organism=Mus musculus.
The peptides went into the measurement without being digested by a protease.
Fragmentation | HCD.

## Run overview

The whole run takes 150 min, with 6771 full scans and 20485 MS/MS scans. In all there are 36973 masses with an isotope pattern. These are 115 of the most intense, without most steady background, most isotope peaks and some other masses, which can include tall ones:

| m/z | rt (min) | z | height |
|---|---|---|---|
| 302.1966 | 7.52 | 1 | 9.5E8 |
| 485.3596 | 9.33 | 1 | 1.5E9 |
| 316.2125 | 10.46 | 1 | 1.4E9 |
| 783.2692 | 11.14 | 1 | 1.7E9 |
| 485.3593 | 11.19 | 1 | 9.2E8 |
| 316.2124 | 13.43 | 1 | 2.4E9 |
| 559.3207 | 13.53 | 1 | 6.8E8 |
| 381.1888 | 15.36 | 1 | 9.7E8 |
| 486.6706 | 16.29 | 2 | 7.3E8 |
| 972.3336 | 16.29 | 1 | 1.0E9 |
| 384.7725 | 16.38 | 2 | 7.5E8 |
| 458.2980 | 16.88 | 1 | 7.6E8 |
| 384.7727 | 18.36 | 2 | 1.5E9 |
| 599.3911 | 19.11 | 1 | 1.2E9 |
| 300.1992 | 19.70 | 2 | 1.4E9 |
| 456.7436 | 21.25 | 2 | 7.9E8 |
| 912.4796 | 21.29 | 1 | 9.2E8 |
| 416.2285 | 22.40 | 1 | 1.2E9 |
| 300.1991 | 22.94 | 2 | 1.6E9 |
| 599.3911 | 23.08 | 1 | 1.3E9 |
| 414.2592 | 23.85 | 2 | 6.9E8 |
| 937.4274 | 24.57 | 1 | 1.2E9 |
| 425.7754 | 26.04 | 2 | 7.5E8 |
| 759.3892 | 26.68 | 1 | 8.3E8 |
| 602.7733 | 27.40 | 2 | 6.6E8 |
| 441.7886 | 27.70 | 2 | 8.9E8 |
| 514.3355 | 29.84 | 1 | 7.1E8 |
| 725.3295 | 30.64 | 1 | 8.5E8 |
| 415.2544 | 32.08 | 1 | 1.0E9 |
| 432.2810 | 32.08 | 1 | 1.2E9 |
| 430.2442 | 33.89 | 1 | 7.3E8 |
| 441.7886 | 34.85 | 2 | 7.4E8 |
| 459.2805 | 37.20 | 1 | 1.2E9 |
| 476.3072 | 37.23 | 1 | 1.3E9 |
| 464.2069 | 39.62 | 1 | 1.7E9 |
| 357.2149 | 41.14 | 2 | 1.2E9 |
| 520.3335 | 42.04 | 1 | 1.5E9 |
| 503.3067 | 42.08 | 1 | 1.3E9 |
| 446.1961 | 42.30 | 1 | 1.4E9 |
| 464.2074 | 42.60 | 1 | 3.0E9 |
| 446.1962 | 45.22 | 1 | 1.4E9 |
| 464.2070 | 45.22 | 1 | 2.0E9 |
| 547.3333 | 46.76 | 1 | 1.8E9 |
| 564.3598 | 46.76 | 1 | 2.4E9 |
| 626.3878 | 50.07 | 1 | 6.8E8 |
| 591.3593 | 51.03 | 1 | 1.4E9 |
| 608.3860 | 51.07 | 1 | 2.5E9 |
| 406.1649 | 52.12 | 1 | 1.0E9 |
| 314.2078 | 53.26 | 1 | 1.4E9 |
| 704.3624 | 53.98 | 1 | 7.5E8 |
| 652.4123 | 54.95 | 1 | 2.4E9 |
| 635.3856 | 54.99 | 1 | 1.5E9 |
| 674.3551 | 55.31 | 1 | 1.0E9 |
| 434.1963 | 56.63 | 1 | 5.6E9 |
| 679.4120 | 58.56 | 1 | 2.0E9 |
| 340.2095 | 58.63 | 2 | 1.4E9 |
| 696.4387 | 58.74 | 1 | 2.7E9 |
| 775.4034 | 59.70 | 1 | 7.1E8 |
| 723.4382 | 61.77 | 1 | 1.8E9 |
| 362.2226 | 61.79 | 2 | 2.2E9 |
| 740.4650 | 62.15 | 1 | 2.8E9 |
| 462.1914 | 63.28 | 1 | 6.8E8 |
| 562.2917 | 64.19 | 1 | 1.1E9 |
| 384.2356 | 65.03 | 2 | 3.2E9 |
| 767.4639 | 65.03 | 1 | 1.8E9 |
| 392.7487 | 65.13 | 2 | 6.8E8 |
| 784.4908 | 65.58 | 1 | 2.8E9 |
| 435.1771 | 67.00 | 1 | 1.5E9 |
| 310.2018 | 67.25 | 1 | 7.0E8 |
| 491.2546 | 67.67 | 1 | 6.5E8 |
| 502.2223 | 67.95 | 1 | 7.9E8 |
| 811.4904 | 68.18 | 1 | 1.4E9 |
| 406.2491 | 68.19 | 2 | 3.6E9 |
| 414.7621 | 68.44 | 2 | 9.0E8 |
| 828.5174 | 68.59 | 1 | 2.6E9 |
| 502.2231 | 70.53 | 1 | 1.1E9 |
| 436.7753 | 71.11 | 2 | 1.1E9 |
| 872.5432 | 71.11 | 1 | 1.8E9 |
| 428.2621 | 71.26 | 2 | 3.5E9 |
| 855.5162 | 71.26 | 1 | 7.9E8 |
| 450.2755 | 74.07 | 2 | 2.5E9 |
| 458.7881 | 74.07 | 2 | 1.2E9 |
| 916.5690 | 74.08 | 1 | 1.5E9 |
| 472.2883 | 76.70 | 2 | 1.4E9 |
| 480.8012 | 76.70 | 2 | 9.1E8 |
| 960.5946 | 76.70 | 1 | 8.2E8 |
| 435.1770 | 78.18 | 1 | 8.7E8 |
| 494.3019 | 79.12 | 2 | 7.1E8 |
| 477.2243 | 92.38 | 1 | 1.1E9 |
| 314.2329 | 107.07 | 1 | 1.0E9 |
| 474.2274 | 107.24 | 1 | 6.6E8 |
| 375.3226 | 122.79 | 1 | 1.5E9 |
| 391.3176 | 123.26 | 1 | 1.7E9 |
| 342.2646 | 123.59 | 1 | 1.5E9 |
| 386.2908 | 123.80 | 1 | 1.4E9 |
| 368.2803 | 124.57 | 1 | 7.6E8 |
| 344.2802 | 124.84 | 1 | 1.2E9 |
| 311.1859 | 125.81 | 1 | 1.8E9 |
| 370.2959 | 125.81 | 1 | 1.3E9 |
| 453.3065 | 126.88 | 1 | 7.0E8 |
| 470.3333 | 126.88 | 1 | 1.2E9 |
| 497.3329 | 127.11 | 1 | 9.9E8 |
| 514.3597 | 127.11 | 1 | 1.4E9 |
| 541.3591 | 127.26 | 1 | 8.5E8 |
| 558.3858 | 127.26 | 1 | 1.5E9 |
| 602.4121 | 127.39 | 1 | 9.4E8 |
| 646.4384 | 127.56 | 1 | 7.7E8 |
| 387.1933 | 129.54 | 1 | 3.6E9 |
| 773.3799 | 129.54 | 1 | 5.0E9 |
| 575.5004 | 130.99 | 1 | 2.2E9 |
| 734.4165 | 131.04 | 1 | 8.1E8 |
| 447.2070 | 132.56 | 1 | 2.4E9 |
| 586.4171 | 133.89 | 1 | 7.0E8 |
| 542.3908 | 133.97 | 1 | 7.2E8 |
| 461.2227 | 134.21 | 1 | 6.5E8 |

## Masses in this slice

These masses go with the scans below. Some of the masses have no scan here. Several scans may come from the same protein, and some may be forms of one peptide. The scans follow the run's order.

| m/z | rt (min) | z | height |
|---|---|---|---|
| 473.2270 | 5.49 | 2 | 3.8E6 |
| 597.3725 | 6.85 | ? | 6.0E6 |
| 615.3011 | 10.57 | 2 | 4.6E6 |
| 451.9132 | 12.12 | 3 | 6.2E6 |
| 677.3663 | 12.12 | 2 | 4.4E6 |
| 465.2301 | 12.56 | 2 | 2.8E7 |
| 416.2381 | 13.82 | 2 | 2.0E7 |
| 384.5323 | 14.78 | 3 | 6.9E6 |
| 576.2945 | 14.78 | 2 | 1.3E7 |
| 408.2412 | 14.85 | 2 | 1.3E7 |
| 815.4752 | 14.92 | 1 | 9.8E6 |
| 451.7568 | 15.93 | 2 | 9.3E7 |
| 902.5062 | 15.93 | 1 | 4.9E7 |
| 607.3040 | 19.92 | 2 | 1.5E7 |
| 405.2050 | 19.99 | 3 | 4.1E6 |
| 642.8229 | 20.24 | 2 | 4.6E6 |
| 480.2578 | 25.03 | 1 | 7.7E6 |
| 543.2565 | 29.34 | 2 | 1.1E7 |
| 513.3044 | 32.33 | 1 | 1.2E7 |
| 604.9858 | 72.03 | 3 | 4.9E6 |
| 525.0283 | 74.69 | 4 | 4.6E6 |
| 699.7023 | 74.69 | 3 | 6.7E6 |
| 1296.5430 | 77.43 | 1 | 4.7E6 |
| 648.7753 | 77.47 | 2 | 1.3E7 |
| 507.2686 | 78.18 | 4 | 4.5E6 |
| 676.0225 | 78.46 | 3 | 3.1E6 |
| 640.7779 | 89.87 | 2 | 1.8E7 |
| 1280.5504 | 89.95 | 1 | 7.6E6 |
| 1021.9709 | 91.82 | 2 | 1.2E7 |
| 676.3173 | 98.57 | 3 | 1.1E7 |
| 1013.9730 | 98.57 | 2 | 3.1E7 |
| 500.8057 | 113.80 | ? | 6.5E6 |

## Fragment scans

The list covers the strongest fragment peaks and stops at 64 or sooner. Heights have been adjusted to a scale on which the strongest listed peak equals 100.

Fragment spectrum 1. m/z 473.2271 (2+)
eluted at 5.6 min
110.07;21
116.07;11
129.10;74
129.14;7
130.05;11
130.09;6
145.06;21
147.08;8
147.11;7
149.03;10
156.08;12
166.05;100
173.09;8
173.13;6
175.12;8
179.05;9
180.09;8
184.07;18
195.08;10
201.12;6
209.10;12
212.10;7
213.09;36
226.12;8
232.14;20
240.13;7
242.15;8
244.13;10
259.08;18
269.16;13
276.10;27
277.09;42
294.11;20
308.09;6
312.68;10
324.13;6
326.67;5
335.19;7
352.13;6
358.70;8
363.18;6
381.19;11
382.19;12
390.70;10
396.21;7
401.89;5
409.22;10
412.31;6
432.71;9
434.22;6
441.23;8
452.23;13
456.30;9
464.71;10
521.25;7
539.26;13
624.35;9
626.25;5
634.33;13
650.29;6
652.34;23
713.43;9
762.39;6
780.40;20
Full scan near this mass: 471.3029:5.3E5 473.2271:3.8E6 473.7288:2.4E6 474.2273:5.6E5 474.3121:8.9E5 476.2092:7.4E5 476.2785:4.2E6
Peptide candidates:
1. KDHASIQM(+15.99) (prob. 99%)
Protein: Small ribosomal subunit protein eS21 (Rps21, Q9CQR2)
Interpreted peaks: 166.05 = y1 | 294.11 = y2 | 244.13 = b2 | 381.19 = b3 | 452.23 = b4 | 539.26 = b5 | 652.34 = b6 | 326.67 = b6^2 | 780.40 = b7 | 390.70 = b7^2 | 276.10 = y2-H2O | 277.09 = y2-NH3 | 226.12 = b2-H2O | 363.18 = b3-H2O | 434.22 = b4-H2O | 521.25 = b5-H2O | 634.33 = b6-H2O | 762.39 = b7-H2O | 382.19 = b7-NH3^2 | 624.35 = a6 | 441.23 = precursor-CH4SO^2 | 464.71 = precursor-NH3^2 | 173.13 = internal-SI-CO | 201.12 = internal-SI | 209.10 = internal-HA | 242.15 = internal-IQ | 324.13 = internal-DHA | 409.22 = internal-HASI | 110.07 = imm H

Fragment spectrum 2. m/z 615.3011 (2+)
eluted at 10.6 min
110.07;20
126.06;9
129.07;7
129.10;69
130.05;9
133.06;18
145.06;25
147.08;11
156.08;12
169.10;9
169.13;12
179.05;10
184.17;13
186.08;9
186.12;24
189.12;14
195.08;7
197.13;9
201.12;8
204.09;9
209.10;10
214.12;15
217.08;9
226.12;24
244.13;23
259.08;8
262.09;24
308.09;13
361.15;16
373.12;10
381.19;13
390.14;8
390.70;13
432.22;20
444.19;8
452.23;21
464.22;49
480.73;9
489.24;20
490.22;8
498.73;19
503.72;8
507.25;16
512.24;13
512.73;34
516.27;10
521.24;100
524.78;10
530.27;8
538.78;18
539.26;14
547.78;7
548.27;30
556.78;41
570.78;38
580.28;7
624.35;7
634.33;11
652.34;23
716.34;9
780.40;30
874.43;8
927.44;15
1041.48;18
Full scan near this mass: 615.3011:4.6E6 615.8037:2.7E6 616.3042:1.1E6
Against scan 1, the neutral mass is about 284.15 Da heavier. Recurring here: that scan's b2, b3, b4, b5, b6, b7 and b7^2.
Peptide candidates:
1. KDHASIQM(+15.99)NVA (prob. 99%)
Protein: Small ribosomal subunit protein eS21 (Rps21, Q9CQR2)
Interpreted peaks: 189.12 = y2 | 244.13 = b2 | 381.19 = b3 | 452.23 = b4 | 539.26 = b5 | 652.34 = b6 | 780.40 = b7 | 390.70 = b7^2 | 927.44 = b8 | 464.22 = b8^2 | 1041.48 = b9 | 521.24 = b9^2 | 570.78 = b10^2 | 226.12 = b2-H2O | 634.33 = b6-H2O | 512.24 = b9-H2O^2 | 512.73 = b9-NH3^2 | 624.35 = a6 | 186.12 = internal-NV-CO | 201.12 = internal-SI | 209.10 = internal-HA | 214.12 = internal-NV | 262.09 = internal-M(+15.99)N | 361.15 = internal-M(+15.99)NV | 390.14 = internal-QM(+15.99)N | 110.07 = imm H

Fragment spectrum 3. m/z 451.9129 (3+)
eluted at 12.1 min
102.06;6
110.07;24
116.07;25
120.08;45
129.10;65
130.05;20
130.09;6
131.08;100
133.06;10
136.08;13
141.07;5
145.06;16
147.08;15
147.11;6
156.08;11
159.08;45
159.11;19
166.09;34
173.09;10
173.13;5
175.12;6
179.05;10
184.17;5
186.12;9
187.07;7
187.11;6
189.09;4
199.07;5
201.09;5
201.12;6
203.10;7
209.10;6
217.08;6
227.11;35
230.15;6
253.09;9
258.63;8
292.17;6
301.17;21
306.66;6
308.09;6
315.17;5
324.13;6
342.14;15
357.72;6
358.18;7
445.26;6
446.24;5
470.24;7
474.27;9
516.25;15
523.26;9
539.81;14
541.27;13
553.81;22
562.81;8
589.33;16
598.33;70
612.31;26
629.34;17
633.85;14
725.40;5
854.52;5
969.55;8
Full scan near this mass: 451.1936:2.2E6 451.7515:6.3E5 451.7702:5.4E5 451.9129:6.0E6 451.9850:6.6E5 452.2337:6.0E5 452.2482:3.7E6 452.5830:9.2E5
Peptide candidates:
1. SASNRIIAAKDHA (prob. 99%)
Protein: Small ribosomal subunit protein eS21 (Rps21, Q9CQR2)
Interpreted peaks: 227.11 = y2 | 342.14 = y3 | 470.24 = y4 | 541.27 = y5 | 612.31 = y6 | 306.66 = y6^2 | 725.40 = y7 | 598.33 = y11^2 | 633.85 = y12^2 | 159.08 = b2 | 516.25 = b5 | 258.63 = b5^2 | 629.34 = b6 | 315.17 = b6^2 | 209.10 = y2-H2O | 324.13 = y3-H2O | 523.26 = y5-H2O | 589.33 = y11-H2O^2 | 141.07 = b2-H2O | 131.08 = a2 | 253.09 = internal-DH | 358.18 = internal-SNR | 110.07 = imm H

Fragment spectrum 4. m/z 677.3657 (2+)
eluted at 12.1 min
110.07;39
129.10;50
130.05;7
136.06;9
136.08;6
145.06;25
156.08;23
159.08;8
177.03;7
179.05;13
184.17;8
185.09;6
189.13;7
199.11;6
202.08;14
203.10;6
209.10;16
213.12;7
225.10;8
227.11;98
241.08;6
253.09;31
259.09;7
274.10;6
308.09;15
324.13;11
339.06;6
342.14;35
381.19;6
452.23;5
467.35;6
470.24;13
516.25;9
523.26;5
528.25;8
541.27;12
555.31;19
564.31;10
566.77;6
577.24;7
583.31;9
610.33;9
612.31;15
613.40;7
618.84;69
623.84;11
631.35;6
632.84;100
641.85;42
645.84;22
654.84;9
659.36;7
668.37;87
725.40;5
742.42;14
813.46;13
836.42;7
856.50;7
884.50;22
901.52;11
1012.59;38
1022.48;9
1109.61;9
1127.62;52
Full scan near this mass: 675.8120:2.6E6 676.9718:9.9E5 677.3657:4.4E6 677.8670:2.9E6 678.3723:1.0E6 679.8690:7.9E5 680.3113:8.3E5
The same neutral mass as scan 3, at another charge and at about the same time. Recurring here: scan 3's b2, b5, y2, y3, y4, y5, y6 and y7.
Peptide candidates:
1. SASNRIIAAKDHA (prob. 98%)
Protein: Small ribosomal subunit protein eS21 (Rps21, Q9CQR2)
Interpreted peaks: 227.11 = y2 | 342.14 = y3 | 470.24 = y4 | 541.27 = y5 | 612.31 = y6 | 725.40 = y7 | 159.08 = b2 | 516.25 = b5 | 742.42 = b7 | 813.46 = b8 | 884.50 = b9 | 1012.59 = b10 | 1127.62 = b11 | 564.31 = b11^2 | 632.84 = b12^2 | 209.10 = y2-H2O | 324.13 = y3-H2O | 452.23 = y4-H2O | 523.26 = y5-H2O | 1109.61 = b11-H2O | 555.31 = b11-H2O^2 | 623.84 = b12-H2O^2 | 856.50 = a9 | 668.37 = precursor-H2O^2 | 202.08 = internal-SN | 225.10 = internal-DH-CO | 253.09 = internal-DH | 381.19 = internal-KDH | 110.07 = imm H

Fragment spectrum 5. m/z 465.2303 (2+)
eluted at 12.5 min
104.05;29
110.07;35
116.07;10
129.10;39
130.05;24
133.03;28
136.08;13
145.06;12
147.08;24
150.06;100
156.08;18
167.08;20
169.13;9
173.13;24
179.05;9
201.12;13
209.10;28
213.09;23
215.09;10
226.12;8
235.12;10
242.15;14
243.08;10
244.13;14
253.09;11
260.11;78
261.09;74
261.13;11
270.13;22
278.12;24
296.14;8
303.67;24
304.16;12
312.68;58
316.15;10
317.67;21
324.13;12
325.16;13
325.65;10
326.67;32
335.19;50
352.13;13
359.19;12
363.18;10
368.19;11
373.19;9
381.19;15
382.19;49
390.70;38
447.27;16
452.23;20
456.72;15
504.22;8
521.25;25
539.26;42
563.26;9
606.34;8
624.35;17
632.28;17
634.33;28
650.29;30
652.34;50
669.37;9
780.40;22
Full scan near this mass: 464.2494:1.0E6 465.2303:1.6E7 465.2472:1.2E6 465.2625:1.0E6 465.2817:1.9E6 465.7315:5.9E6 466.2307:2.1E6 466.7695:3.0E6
Compared with scan 1, the neutral mass is about 15.99 Da lighter. Recurring here: that scan's b2, b3, b4, b5, b6, b6^2, b7 and b7^2. Moved by the same mass: scan 1's y1 to 150.06, y2 to 278.12.
Peptide candidates:
1. KDHASIQM (prob. 99%)
Protein: Small ribosomal subunit protein eS21 (Rps21, Q9CQR2)
Interpreted peaks: 150.06 = y1 | 278.12 = y2 | 244.13 = b2 | 381.19 = b3 | 452.23 = b4 | 539.26 = b5 | 270.13 = b5^2 | 652.34 = b6 | 326.67 = b6^2 | 780.40 = b7 | 390.70 = b7^2 | 260.11 = y2-H2O | 261.09 = y2-NH3 | 226.12 = b2-H2O | 363.18 = b3-H2O | 521.25 = b5-H2O | 261.13 = b5-H2O^2 | 634.33 = b6-H2O | 317.67 = b6-H2O^2 | 382.19 = b7-NH3^2 | 624.35 = a6 | 456.72 = precursor-NH3^2 | 173.13 = internal-SI-CO | 201.12 = internal-SI | 209.10 = internal-HA | 242.15 = internal-IQ | 253.09 = internal-DH | 296.14 = internal-HAS | 324.13 = internal-DHA | 104.05 = imm M | 110.07 = imm H

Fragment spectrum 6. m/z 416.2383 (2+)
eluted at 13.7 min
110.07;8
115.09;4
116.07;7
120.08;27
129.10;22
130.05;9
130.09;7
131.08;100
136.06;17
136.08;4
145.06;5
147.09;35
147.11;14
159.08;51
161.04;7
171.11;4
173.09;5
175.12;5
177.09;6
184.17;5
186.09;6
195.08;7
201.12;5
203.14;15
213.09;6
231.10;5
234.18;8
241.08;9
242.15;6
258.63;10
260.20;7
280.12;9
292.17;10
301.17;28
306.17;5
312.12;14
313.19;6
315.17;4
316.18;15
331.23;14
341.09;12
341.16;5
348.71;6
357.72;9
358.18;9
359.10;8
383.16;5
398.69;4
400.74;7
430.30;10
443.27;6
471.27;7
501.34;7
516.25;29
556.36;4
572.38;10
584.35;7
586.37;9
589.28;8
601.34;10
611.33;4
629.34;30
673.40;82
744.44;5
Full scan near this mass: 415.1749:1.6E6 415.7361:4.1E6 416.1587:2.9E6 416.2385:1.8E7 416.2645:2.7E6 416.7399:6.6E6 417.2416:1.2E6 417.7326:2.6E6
Against scan 4, the neutral mass is about 522.25 Da lighter. Recurring here: scan 4's b2 and b5. Moved by the same mass: scan 4's y7 to 203.14 (y2 here).
Peptide candidates:
1. SASNRIIA (prob. 99%)
Protein: Small ribosomal subunit protein eS21 (Rps21, Q9CQR2)
Interpreted peaks: 203.14 = y2 | 586.37 = y5 | 673.40 = y6 | 744.44 = y7 | 159.08 = b2 | 516.25 = b5 | 258.63 = b5^2 | 629.34 = b6 | 315.17 = b6^2 | 611.33 = b6-H2O | 306.17 = b6-H2O^2 | 131.08 = a2 | 601.34 = a6 | 358.18 = internal-SNR | 471.27 = internal-SNRI

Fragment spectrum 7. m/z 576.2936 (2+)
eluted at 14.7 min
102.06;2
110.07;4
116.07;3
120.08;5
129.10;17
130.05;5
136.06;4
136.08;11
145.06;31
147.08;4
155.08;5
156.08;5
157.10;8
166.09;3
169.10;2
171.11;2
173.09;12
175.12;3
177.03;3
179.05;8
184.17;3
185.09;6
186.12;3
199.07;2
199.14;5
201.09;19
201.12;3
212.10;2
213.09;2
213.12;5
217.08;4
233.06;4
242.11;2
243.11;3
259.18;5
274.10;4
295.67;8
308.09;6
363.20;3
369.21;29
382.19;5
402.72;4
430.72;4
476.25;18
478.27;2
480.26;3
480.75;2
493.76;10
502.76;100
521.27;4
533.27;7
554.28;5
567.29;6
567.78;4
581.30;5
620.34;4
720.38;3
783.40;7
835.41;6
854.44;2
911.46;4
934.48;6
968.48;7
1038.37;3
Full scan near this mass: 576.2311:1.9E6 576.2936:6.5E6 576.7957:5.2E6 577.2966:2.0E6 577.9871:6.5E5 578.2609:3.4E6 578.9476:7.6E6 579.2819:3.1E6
Peptide candidates:
1. AEVDRTTGRF (prob. 99%)
Protein: Small ribosomal subunit protein eS21 (Rps21, Q9CQR2)
Interpreted peaks: 166.09 = y1 | 480.26 = y4 | 581.30 = y5 | 369.21 = y6^2 | 476.25 = y8^2 | 201.09 = b2 | 493.76 = b9^2 | 720.38 = y6-NH3 | 835.41 = y7-NH3 | 934.48 = y8-NH3 | 173.09 = a2 | 567.29 = precursor-H2O^2 | 567.78 = precursor-NH3^2 | 102.06 = imm E | 120.08 = imm F

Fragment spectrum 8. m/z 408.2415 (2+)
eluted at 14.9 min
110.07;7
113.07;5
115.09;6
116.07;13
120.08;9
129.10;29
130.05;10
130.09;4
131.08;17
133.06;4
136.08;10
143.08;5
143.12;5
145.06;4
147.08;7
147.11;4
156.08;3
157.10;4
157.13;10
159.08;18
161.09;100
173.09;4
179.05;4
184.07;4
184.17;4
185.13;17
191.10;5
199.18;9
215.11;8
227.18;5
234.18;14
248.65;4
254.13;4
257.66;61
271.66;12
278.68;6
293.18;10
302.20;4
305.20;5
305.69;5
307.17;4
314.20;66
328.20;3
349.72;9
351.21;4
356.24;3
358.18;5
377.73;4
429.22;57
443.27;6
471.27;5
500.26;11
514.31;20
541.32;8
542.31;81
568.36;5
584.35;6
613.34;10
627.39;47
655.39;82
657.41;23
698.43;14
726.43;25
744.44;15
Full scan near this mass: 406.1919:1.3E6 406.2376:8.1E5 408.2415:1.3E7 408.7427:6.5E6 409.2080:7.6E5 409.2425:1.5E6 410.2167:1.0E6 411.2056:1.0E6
Peptide candidates:
1. ASNRIIAA (prob. 95%)
Protein: Small ribosomal subunit protein eS21 (Rps21, Q9CQR2)
Interpreted peaks: 161.09 = y2 | 657.41 = y6 | 744.44 = y7 | 159.08 = b2 | 429.22 = b4 | 215.11 = b4^2 | 542.31 = b5 | 271.66 = b5^2 | 655.39 = b6 | 328.20 = b6^2 | 726.43 = b7 | 143.08 = y2-H2O | 131.08 = a2 | 514.31 = a5 | 627.39 = a6 | 698.43 = a7 | 157.13 = internal-IA-CO | 185.13 = internal-IA | 199.18 = internal-II-CO | 227.18 = internal-II | 358.18 = internal-SNR | 471.27 = internal-SNRI

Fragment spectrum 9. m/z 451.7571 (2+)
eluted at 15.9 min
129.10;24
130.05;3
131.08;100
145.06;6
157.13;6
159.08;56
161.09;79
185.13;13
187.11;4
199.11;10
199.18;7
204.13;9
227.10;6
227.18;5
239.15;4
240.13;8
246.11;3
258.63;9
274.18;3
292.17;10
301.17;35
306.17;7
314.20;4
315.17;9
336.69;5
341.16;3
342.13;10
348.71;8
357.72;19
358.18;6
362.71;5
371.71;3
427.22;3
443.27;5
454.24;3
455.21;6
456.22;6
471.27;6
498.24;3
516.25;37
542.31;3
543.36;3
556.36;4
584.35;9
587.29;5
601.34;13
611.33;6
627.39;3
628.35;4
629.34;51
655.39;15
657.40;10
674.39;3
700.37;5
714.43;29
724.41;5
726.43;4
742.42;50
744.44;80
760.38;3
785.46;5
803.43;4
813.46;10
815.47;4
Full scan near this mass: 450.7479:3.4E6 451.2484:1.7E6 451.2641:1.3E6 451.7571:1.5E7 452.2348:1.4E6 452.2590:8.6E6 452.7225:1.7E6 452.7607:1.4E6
Compared with scan 6, this peptide measures about 71.04 Da heavier. Recurring here: scan 6's b2, b5, b5^2, b6 and b6^2. Moved by the same mass: that scan's y2 to 274.18 (y3 here), y5 to 657.40 (y6 here), y6 to 744.44 (y7 here), y7 to 815.47 (y8 here).
Peptide candidates:
1. SASNRIIAA (prob. 99%)
Protein: Small ribosomal subunit protein eS21 (Rps21, Q9CQR2)
Interpreted peaks: 161.09 = y2 | 274.18 = y3 | 543.36 = y5 | 657.40 = y6 | 744.44 = y7 | 815.47 = y8 | 159.08 = b2 | 246.11 = b3 | 516.25 = b5 | 258.63 = b5^2 | 629.34 = b6 | 315.17 = b6^2 | 742.42 = b7 | 371.71 = b7^2 | 813.46 = b8 | 726.43 = y7-H2O | 498.24 = b5-H2O | 611.33 = b6-H2O | 306.17 = b6-H2O^2 | 724.41 = b7-H2O | 362.71 = b7-H2O^2 | 131.08 = a2 | 601.34 = a6 | 714.43 = a7 | 785.46 = a8 | 157.13 = internal-IA-CO | 185.13 = internal-IA | 199.18 = internal-II-CO | 227.18 = internal-II | 358.18 = internal-SNR | 471.27 = internal-SNRI

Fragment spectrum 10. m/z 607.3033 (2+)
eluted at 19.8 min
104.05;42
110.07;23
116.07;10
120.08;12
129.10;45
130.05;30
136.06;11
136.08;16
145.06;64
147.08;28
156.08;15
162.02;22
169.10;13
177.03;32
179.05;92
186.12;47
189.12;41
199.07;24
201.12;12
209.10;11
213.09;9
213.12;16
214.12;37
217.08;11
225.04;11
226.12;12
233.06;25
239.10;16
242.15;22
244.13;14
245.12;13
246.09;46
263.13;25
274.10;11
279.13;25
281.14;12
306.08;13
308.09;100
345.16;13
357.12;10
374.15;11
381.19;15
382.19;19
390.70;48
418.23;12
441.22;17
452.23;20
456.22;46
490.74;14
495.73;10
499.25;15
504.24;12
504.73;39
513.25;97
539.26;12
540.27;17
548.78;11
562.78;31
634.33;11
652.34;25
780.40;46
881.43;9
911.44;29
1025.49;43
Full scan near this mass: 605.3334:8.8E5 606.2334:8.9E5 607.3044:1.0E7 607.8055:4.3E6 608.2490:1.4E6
Compared with scan 2, the neutral mass is about 16.00 Da lighter. Recurring here: scan 2's b2, b3, b4, b5, b6, b7, b7^2 and y2. Shifted by that mass, divided by the ion's charge: that scan's b8 to 911.44, b8^2 to 456.22, b9 to 1025.49, b9^2 to 513.25, b10^2 to 562.78.
Peptide candidates:
1. KDHASIQMNVA (prob. 99%)
Protein: Small ribosomal subunit protein eS21 (Rps21, Q9CQR2)
Interpreted peaks: 189.12 = y2 | 244.13 = b2 | 381.19 = b3 | 452.23 = b4 | 539.26 = b5 | 652.34 = b6 | 780.40 = b7 | 390.70 = b7^2 | 911.44 = b8 | 456.22 = b8^2 | 1025.49 = b9 | 513.25 = b9^2 | 562.78 = b10^2 | 226.12 = b2-H2O | 634.33 = b6-H2O | 382.19 = b7-NH3^2 | 504.24 = b9-H2O^2 | 504.73 = b9-NH3^2 | 345.16 = internal-MNV | 374.15 = internal-QMN | 104.05 = imm M | 110.07 = imm H

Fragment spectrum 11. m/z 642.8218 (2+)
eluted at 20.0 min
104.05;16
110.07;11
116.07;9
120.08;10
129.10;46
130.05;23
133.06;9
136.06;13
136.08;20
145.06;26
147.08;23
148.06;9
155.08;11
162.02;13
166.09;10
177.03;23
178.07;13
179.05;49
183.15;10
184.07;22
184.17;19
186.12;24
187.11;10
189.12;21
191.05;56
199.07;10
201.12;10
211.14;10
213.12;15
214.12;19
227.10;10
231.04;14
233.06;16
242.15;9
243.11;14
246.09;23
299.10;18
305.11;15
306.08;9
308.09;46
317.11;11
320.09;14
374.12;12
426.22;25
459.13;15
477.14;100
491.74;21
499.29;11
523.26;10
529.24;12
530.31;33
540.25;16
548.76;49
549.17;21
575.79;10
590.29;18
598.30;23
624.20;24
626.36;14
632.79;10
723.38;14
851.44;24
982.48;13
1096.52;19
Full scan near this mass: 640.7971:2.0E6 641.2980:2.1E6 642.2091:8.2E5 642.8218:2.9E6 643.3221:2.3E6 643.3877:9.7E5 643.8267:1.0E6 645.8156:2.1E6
Compared with scan 10, this peptide measures about 71.04 Da heavier. The peaks in common include scan 10's y2. Moved by the same mass, divided by the ion's charge: that scan's b4 to 523.26 (b5 here), b6 to 723.38 (b7 here), b7 to 851.44 (b8 here), b7^2 to 426.22 (b8^2 here), b8 to 982.48 (b9 here).
Peptide candidates:
1. AKDHASIQMNVA (prob. 99%)
Protein: Small ribosomal subunit protein eS21 (Rps21, Q9CQR2)
Interpreted peaks: 189.12 = y2 | 523.26 = b5 | 723.38 = b7 | 851.44 = b8 | 426.22 = b8^2 | 982.48 = b9 | 491.74 = b9^2 | 1096.52 = b10 | 548.76 = b10^2 | 598.30 = b11^2 | 540.25 = b10-NH3^2 | 104.05 = imm M | 110.07 = imm H

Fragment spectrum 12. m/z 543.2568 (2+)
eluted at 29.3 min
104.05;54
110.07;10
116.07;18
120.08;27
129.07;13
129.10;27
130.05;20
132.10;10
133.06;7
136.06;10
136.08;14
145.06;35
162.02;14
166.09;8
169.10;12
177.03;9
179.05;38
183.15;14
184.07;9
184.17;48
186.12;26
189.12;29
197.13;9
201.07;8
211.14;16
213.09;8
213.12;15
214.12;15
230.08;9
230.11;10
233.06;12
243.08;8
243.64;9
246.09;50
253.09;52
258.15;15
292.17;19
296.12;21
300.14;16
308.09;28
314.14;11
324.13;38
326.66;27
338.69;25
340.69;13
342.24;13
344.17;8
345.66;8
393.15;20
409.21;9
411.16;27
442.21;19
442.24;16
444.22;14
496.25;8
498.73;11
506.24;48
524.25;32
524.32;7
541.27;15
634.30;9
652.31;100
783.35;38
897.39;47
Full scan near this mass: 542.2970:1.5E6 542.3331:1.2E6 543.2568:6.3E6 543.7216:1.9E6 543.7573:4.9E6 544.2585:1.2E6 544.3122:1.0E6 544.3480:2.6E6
Against scan 10, this peptide measures about 128.09 Da lighter. Shared peaks include scan 10's y2. Shifted by that mass: that scan's b3 to 253.09 (b2 here), b4 to 324.13 (b3 here), b5 to 411.16 (b4 here), b6 to 524.25 (b5 here), b7 to 652.31 (b6 here).
Peptide candidates:
1. DHASIQMNVA (prob. 99%)
Protein: Small ribosomal subunit protein eS21 (Rps21, Q9CQR2)
Interpreted peaks: 189.12 = y2 | 253.09 = b2 | 324.13 = b3 | 411.16 = b4 | 524.25 = b5 | 652.31 = b6 | 326.66 = b6^2 | 783.35 = b7 | 897.39 = b8 | 498.73 = b9^2 | 393.15 = b4-H2O | 506.24 = b5-H2O | 634.30 = b6-H2O | 496.25 = a5 | 186.12 = internal-NV-CO | 214.12 = internal-NV | 246.09 = internal-MN | 104.05 = imm M | 110.07 = imm H

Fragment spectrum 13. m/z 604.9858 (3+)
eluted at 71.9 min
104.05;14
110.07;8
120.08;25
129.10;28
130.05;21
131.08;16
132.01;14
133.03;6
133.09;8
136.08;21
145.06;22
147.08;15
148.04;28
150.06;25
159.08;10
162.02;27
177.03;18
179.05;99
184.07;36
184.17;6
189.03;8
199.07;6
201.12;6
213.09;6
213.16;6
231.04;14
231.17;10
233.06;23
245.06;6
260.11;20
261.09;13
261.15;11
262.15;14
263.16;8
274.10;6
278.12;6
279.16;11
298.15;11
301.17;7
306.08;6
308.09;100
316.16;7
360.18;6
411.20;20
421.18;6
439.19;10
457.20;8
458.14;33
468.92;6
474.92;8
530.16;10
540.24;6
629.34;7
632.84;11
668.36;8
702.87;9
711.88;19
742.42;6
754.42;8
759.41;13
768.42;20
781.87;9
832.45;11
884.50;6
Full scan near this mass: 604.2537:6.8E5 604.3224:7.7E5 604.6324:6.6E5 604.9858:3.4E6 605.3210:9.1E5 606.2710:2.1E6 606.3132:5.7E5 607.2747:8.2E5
Compared with scan 4, the neutral mass is about 459.22 Da heavier. Shared peaks include that scan's b2, b7, b9 and b12^2.
Peptide candidates:
1. SASNRIIAAKDHASIQM (prob. 99%)
Protein: Small ribosomal subunit protein eS21 (Rps21, Q9CQR2)
Interpreted peaks: 150.06 = y1 | 278.12 = y2 | 159.08 = b2 | 629.34 = b6 | 742.42 = b7 | 884.50 = b9 | 632.84 = b12^2 | 668.36 = b13^2 | 711.88 = b14^2 | 768.42 = b15^2 | 832.45 = b16^2 | 260.11 = y2-H2O | 261.09 = y2-NH3 | 702.87 = b14-H2O^2 | 759.41 = b15-H2O^2 | 131.08 = a2 | 104.05 = imm M | 110.07 = imm H

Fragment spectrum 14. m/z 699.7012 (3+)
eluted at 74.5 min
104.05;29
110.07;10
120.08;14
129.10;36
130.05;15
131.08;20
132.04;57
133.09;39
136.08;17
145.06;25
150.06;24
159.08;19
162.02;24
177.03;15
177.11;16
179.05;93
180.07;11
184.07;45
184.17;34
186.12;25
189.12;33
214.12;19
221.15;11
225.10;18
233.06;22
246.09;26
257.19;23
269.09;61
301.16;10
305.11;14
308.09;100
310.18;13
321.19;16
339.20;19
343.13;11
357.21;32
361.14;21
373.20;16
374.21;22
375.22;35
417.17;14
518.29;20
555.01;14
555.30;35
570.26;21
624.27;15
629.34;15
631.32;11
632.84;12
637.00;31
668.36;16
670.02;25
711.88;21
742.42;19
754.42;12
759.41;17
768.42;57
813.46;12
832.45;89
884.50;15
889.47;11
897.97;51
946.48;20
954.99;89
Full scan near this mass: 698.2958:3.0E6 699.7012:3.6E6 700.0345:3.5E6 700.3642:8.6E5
Against scan 13, the neutral mass is about 284.15 Da heavier. Shared peaks include that scan's b6, b7, b9, b12^2, b13^2, b14^2, b15^2 and b16^2.
Peptide candidates:
1. SASNRIIAAKDHASIQMNVA (prob. 99%)
Protein: Small ribosomal subunit protein eS21 (Rps21, Q9CQR2)
Interpreted peaks: 189.12 = y2 | 159.08 = b2 | 629.34 = b6 | 742.42 = b7 | 813.46 = b8 | 884.50 = b9 | 632.84 = b12^2 | 668.36 = b13^2 | 711.88 = b14^2 | 768.42 = b15^2 | 832.45 = b16^2 | 897.97 = b17^2 | 954.99 = b18^2 | 343.13 = b4-NH3 | 759.41 = b15-H2O^2 | 946.48 = b18-NH3^2 | 131.08 = a2 | 104.05 = imm M | 110.07 = imm H

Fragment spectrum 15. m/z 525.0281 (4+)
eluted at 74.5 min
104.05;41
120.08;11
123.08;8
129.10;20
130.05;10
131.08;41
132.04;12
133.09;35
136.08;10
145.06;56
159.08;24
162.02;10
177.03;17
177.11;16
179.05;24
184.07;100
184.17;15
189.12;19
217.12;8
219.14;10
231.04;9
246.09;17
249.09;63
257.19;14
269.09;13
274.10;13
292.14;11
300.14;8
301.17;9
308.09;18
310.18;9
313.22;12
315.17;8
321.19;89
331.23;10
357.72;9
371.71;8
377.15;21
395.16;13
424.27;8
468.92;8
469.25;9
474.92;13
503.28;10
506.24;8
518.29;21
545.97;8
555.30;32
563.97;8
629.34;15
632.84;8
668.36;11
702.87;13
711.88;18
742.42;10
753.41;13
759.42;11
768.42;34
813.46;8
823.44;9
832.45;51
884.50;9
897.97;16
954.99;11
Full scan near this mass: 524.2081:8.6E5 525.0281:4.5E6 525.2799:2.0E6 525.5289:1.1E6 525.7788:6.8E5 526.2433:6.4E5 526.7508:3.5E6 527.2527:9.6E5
Same neutral mass as scan 14, in a different charge state and at about the same time. Recurring here: scan 14's b12^2, b13^2, b14^2, b15^2, b16^2, b17^2, b18^2 and y2.
Peptide candidates:
1. SASNRIIAAKDHASIQMNVA (prob. 99%)
Protein: Small ribosomal subunit protein eS21 (Rps21, Q9CQR2)
Interpreted peaks: 189.12 = y2 | 159.08 = b2 | 629.34 = b6 | 315.17 = b6^2 | 742.42 = b7 | 371.71 = b7^2 | 813.46 = b8 | 884.50 = b9 | 632.84 = b12^2 | 668.36 = b13^2 | 711.88 = b14^2 | 474.92 = b14^3 | 768.42 = b15^2 | 832.45 = b16^2 | 555.30 = b16^3 | 897.97 = b17^2 | 954.99 = b18^2 | 702.87 = b14-H2O^2 | 759.42 = b15-H2O^2 | 823.44 = b16-H2O^2 | 131.08 = a2 | 104.05 = imm M

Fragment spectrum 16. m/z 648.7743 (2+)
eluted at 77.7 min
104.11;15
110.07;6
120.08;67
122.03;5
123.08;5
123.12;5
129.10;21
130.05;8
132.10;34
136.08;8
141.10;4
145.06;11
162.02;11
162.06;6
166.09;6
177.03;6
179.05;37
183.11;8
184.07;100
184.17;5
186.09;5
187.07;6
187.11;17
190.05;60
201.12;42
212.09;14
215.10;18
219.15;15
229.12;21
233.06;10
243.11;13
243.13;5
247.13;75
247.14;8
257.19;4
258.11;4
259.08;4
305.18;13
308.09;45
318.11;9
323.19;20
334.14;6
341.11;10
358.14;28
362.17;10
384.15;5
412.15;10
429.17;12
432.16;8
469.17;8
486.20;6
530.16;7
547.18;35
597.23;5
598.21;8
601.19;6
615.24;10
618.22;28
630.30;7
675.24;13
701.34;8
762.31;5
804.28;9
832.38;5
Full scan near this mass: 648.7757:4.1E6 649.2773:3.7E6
Peptide candidates:
1. (+42.01)-M(+15.99)QNDAGEFVDL (prob. 99%)
Protein: Small ribosomal subunit protein eS21 (Rps21, Q9CQR2)
Interpreted peaks: 132.10 = y1 | 247.13 = y2 | 190.05 = b1 | 318.11 = b2 | 432.16 = b3 | 547.18 = b4 | 618.22 = b5 | 675.24 = b6 | 804.28 = b7 | 229.12 = y2-H2O | 530.16 = b4-NH3 | 601.19 = b5-NH3 | 162.06 = a1 | 258.11 = internal-AGE | 334.14 = internal-GEF | 358.14 = internal-QND | 362.17 = internal-FVD | 429.17 = internal-QNDA | 120.08 = imm F

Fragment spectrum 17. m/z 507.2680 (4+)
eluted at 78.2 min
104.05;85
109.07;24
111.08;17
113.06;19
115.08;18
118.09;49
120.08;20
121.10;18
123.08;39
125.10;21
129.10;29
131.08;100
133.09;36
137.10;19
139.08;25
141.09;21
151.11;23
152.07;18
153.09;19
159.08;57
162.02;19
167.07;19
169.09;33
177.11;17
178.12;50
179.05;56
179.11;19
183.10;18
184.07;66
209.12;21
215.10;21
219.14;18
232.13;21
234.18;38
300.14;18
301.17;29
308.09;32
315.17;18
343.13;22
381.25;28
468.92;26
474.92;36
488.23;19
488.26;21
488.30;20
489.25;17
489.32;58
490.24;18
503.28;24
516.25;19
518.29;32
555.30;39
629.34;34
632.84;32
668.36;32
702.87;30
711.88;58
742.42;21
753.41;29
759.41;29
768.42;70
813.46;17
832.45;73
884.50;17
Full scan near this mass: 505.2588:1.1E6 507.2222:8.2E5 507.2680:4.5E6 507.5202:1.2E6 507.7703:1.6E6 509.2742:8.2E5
Against scan 14, this peptide measures about 71.04 Da lighter. Shared peaks include that scan's b7, b8, b9, b12^2, b13^2, b14^2, b15^2 and b16^2. Shifted by that mass: scan 14's y2 to 118.09 (y1 here).
Peptide candidates:
1. SASNRIIAAKDHASIQMNV (prob. 99%)
Protein: Small ribosomal subunit protein eS21 (Rps21, Q9CQR2)
Interpreted peaks: 118.09 = y1 | 232.13 = y2 | 159.08 = b2 | 516.25 = b5 | 629.34 = b6 | 315.17 = b6^2 | 742.42 = b7 | 813.46 = b8 | 884.50 = b9 | 632.84 = b12^2 | 668.36 = b13^2 | 711.88 = b14^2 | 474.92 = b14^3 | 768.42 = b15^2 | 832.45 = b16^2 | 555.30 = b16^3 | 215.10 = y2-NH3 | 343.13 = b4-NH3 | 702.87 = b14-H2O^2 | 759.41 = b15-H2O^2 | 131.08 = a2 | 104.05 = imm M

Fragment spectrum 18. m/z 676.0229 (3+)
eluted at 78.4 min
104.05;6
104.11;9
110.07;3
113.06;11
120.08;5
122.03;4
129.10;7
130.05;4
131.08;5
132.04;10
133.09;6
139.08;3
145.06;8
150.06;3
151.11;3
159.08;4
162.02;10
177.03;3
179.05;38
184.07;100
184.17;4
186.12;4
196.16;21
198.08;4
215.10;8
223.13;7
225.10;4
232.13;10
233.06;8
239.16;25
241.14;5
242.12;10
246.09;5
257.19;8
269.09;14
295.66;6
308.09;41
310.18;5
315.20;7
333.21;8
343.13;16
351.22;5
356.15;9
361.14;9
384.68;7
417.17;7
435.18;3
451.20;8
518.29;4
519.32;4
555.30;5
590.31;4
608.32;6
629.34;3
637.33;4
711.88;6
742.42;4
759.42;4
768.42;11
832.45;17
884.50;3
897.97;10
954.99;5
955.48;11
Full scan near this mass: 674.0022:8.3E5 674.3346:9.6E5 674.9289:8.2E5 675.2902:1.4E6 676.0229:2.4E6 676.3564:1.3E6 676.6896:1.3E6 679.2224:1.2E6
Same neutral mass as scan 17, in a different charge state and at about the same time. Recurring here: scan 17's b2, b6, b7, b9, b14^2, b15^2, b16^2 and y2.
Peptide candidates:
1. SASNRIIAAKDHASIQMNV (prob. 99%)
Protein: Small ribosomal subunit protein eS21 (Rps21, Q9CQR2)
Interpreted peaks: 232.13 = y2 | 159.08 = b2 | 629.34 = b6 | 742.42 = b7 | 884.50 = b9 | 711.88 = b14^2 | 768.42 = b15^2 | 832.45 = b16^2 | 897.97 = b17^2 | 954.99 = b18^2 | 215.10 = y2-NH3 | 343.13 = b4-NH3 | 555.30 = b11-H2O^2 | 759.42 = b15-H2O^2 | 131.08 = a2 | 104.05 = imm M | 110.07 = imm H | 955.48 = b18^2 iso1

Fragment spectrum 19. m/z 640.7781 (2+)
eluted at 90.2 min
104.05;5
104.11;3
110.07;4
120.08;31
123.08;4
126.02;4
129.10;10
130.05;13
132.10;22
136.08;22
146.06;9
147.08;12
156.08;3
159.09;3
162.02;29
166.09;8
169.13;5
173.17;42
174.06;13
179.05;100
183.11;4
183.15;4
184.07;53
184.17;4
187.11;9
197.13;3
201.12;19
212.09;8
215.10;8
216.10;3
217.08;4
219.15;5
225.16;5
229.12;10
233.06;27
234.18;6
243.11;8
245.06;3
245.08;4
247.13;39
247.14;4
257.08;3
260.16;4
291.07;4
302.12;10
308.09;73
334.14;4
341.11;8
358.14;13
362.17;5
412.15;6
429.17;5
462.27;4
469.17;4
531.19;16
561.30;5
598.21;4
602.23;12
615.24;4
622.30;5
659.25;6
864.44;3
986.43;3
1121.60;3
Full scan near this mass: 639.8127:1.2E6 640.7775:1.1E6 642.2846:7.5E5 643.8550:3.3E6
Against scan 16, this peptide measures about 15.99 Da lighter. Recurring here: scan 16's y1 and y2. Shifted by that mass: scan 16's b1 to 174.06, b2 to 302.12, b4 to 531.19, b5 to 602.23, b6 to 659.25.
Peptide candidates:
1. (+42.01)-MQNDAGEFVDL (prob. 99%)
Protein: Small ribosomal subunit protein eS21 (Rps21, Q9CQR2)
Interpreted peaks: 132.10 = y1 | 247.13 = y2 | 174.06 = b1 | 302.12 = b2 | 531.19 = b4 | 602.23 = b5 | 659.25 = b6 | 229.12 = y2-H2O | 146.06 = a1 | 334.14 = internal-GEF | 358.14 = internal-QND | 362.17 = internal-FVD | 429.17 = internal-QNDA | 104.05 = imm M | 120.08 = imm F

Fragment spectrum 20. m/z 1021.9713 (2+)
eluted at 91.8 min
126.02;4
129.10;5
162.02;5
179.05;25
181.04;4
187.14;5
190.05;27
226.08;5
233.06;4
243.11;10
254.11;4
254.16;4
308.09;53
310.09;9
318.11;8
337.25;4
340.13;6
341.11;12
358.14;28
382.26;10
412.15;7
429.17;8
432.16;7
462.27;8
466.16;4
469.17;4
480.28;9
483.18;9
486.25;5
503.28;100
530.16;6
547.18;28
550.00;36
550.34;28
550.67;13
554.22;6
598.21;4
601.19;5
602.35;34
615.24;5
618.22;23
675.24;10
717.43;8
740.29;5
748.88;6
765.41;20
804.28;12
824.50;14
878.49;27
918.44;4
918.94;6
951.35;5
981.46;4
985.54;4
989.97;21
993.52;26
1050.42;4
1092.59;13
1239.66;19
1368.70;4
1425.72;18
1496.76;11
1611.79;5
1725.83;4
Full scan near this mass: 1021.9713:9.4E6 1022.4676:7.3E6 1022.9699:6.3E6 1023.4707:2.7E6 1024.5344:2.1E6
Compared with scan 16, this peptide measures about 746.39 Da heavier. Recurring here: that scan's b1, b2, b3, b4, b5, b6 and b7. Shifted by that mass: scan 16's y1 to 878.49 (y7 here), y2 to 993.52 (y8 here).
Peptide candidates:
1. (+42.01)-M(+15.99)QNDAGEFVDLYVPRKC (prob. 99%)
Protein: Small ribosomal subunit protein eS21 (Rps21, Q9CQR2)
Interpreted peaks: 503.28 = y4 | 602.35 = y5 | 765.41 = y6 | 878.49 = y7 | 993.52 = y8 | 1092.59 = y9 | 1239.66 = y10 | 1368.70 = y11 | 1425.72 = y12 | 1496.76 = y13 | 748.88 = y13^2 | 1611.79 = y14 | 1725.83 = y15 | 190.05 = b1 | 318.11 = b2 | 432.16 = b3 | 547.18 = b4 | 618.22 = b5 | 675.24 = b6 | 804.28 = b7 | 951.35 = b8 | 1050.42 = b9 | 486.25 = y4-NH3 | 918.44 = y16-H2O^2 | 918.94 = y16-NH3^2 | 254.11 = b2-CH4SO | 483.18 = b4-CH4SO | 530.16 = b4-NH3 | 554.22 = b5-CH4SO | 601.19 = b5-NH3 | 740.29 = b7-CH4SO | 989.97 = precursor-CH4SO^2 | 243.11 = internal-QN | 254.16 = internal-PR | 358.14 = internal-QND | 382.26 = internal-PRK | 429.17 = internal-QNDA

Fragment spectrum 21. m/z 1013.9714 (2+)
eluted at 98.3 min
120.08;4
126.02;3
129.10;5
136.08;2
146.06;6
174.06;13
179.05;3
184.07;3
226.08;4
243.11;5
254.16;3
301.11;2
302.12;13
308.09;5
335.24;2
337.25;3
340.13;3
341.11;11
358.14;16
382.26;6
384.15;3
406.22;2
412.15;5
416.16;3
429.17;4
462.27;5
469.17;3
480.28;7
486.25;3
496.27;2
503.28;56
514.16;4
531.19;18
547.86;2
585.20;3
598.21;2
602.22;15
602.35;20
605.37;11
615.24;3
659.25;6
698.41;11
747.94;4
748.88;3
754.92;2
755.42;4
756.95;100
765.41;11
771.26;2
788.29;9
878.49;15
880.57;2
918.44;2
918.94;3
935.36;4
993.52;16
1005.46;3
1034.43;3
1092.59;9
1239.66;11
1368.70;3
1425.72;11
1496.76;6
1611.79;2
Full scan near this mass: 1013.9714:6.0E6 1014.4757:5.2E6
Against scan 20, this peptide measures about 16.00 Da lighter. Shared peaks include that scan's y8, y9, y10, y11, y12, y13, y13^2 and y14. Moved by the same mass: scan 20's b1 to 174.06, b2 to 302.12, b3 to 416.16, b4 to 531.19, b5 to 602.22.
Peptide candidates:
1. (+42.01)-MQNDAGEFVDLYVPRKC (prob. 99%)
Protein: Small ribosomal subunit protein eS21 (Rps21, Q9CQR2)
Interpreted peaks: 406.22 = y3 | 503.28 = y4 | 602.35 = y5 | 765.41 = y6 | 878.49 = y7 | 993.52 = y8 | 1092.59 = y9 | 1239.66 = y10 | 1368.70 = y11 | 1425.72 = y12 | 1496.76 = y13 | 748.88 = y13^2 | 1611.79 = y14 | 174.06 = b1 | 302.12 = b2 | 416.16 = b3 | 531.19 = b4 | 602.22 = b5 | 659.25 = b6 | 788.29 = b7 | 935.36 = b8 | 1034.43 = b9 | 486.25 = y4-NH3 | 918.44 = y16-H2O^2 | 918.94 = y16-NH3^2 | 514.16 = b4-NH3 | 585.20 = b5-NH3 | 771.26 = b7-NH3 | 146.06 = a1 | 1005.46 = precursor-NH3^2 | 243.11 = internal-QN | 254.16 = internal-PR | 301.11 = internal-NDA | 358.14 = internal-QND | 382.26 = internal-PRK | 429.17 = internal-QNDA | 120.08 = imm F | 136.08 = imm Y

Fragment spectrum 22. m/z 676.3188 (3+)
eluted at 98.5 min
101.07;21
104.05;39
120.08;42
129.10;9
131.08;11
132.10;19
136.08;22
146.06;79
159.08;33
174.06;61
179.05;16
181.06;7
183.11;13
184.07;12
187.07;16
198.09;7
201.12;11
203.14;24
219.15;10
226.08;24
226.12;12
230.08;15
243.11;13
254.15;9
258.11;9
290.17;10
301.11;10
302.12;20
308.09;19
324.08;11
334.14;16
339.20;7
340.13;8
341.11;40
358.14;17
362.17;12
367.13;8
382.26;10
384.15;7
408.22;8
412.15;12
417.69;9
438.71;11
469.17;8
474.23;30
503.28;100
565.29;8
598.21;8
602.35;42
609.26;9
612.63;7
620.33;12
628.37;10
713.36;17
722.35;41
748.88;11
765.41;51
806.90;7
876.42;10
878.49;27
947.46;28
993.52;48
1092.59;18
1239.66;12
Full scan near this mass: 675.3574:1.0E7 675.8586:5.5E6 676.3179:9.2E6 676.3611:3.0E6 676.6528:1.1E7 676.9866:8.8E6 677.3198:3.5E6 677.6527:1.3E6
Same neutral mass as scan 21, at another charge and at about the same time. Recurring here: that scan's y4, y5, y6, y7, y8, y9, y10 and y13^2.
Peptide candidates:
1. (+42.01)-MQNDAGEFVDLYVPRKC (prob. 99%)
Protein: Small ribosomal subunit protein eS21 (Rps21, Q9CQR2)
Interpreted peaks: 503.28 = y4 | 602.35 = y5 | 765.41 = y6 | 878.49 = y7 | 993.52 = y8 | 1092.59 = y9 | 1239.66 = y10 | 620.33 = y10^2 | 713.36 = y12^2 | 748.88 = y13^2 | 174.06 = b1 | 302.12 = b2 | 146.06 = a1 | 159.08 = internal-DA-CO | 187.07 = internal-DA | 230.08 = internal-ND | 243.11 = internal-QN | 258.11 = internal-AGE | 301.11 = internal-NDA | 334.14 = internal-GEF | 358.14 = internal-QND | 362.17 = internal-FVD | 382.26 = internal-PRK | 101.07 = imm Q | 104.05 = imm M | 120.08 = imm F | 136.08 = imm Y
Further peaks fit a co-eluting peptide: AGHLDDLPGALSAL [z=2] - 132.10 = y1 | 203.14 = y2 | 290.17 = y3 | 609.26 = b6 | 628.37 = y7 | 722.35 = b7 | 876.42 = b9 | 947.46 = b10

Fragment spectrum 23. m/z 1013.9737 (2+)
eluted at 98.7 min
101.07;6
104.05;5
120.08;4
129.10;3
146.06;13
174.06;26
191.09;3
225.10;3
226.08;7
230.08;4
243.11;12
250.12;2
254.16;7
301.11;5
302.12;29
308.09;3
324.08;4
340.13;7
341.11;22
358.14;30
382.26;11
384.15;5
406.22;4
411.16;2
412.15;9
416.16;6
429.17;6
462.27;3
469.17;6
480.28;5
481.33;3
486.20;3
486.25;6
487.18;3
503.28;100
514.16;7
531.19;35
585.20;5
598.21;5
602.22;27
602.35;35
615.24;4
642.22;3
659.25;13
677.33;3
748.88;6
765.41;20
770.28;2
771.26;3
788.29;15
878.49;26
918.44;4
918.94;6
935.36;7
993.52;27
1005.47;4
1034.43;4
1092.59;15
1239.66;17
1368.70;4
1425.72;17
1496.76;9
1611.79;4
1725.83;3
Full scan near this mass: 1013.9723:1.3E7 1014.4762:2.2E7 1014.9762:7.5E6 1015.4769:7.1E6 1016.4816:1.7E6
The same neutral mass as scan 22, at another charge and at about the same time. The peaks in common include scan 22's y4, y5, y6, y7, y8, y9, y10 and y13^2.
Peptide candidates:
1. (+42.01)-MQNDAGEFVDLYVPRKC (prob. 99%)
Protein: Small ribosomal subunit protein eS21 (Rps21, Q9CQR2)
Interpreted peaks: 250.12 = y2 | 406.22 = y3 | 503.28 = y4 | 602.35 = y5 | 765.41 = y6 | 878.49 = y7 | 993.52 = y8 | 1092.59 = y9 | 1239.66 = y10 | 1368.70 = y11 | 1425.72 = y12 | 1496.76 = y13 | 748.88 = y13^2 | 1611.79 = y14 | 1725.83 = y15 | 174.06 = b1 | 302.12 = b2 | 416.16 = b3 | 531.19 = b4 | 602.22 = b5 | 659.25 = b6 | 788.29 = b7 | 935.36 = b8 | 1034.43 = b9 | 486.25 = y4-NH3 | 918.44 = y16-H2O^2 | 918.94 = y16-NH3^2 | 514.16 = b4-NH3 | 585.20 = b5-NH3 | 642.22 = b6-NH3 | 770.28 = b7-H2O | 771.26 = b7-NH3 | 146.06 = a1 | 1005.47 = precursor-NH3^2 | 230.08 = internal-ND | 243.11 = internal-QN | 254.16 = internal-PR | 301.11 = internal-NDA | 358.14 = internal-QND | 382.26 = internal-PRK | 429.17 = internal-QNDA | 481.33 = internal-VPRK | 101.07 = imm Q | 104.05 = imm M | 120.08 = imm F

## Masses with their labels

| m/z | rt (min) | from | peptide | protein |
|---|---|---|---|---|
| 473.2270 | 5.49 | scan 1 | KDHASIQM(+15.99) | Rps21 |
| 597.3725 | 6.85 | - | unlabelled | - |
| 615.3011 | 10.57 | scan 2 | KDHASIQM(+15.99)NVA | Rps21 |
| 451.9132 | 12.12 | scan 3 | SASNRIIAAKDHA | Rps21 |
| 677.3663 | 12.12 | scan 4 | SASNRIIAAKDHA | Rps21 |
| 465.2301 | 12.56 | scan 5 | KDHASIQM | Rps21 |
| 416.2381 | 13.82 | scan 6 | SASNRIIA | Rps21 |
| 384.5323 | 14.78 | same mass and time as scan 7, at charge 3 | AEVDRTTGRF | Rps21 |
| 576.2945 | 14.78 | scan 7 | AEVDRTTGRF | Rps21 |
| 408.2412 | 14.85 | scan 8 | ASNRIIAA | Rps21 |
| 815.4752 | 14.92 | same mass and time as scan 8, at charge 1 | ASNRIIAA | Rps21 |
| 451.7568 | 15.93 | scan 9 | SASNRIIAA | Rps21 |
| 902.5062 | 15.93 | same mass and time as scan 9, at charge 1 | SASNRIIAA | Rps21 |
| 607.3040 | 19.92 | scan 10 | KDHASIQMNVA | Rps21 |
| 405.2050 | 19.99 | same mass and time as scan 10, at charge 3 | KDHASIQMNVA | Rps21 |
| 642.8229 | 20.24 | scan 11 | AKDHASIQMNVA | Rps21 |
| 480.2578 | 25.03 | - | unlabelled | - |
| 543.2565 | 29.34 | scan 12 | DHASIQMNVA | Rps21 |
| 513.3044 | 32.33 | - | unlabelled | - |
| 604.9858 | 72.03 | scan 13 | SASNRIIAAKDHASIQM | Rps21 |
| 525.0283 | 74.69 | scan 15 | SASNRIIAAKDHASIQMNVA | Rps21 |
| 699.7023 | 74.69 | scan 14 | SASNRIIAAKDHASIQMNVA | Rps21 |
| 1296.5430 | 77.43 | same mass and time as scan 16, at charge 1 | (+42.01)-M(+15.99)QNDAGEFVDL | Rps21 |
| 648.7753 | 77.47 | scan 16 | (+42.01)-M(+15.99)QNDAGEFVDL | Rps21 |
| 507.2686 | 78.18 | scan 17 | SASNRIIAAKDHASIQMNV | Rps21 |
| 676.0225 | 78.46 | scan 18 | SASNRIIAAKDHASIQMNV | Rps21 |
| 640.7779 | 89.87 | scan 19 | (+42.01)-MQNDAGEFVDL | Rps21 |
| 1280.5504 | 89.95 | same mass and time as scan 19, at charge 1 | (+42.01)-MQNDAGEFVDL | Rps21 |
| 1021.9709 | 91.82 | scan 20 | (+42.01)-M(+15.99)QNDAGEFVDLYVPRKC | Rps21 |
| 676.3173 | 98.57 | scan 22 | (+42.01)-MQNDAGEFVDLYVPRKC | Rps21 |
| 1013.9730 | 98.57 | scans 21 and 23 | (+42.01)-MQNDAGEFVDLYVPRKC | Rps21 |
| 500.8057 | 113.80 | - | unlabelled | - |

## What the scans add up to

- Scans 1, 2, 3, 4, 5, 6, 7, 8, 9, 10, 11, 12, 13, 14, 15, 16, 17, 18, 19, 20, 21, 22 and 23: 14 peptides of Small ribosomal subunit protein eS21 (Rps21, Q9CQR2). These scans cover residues 1-46 of its 83 residues.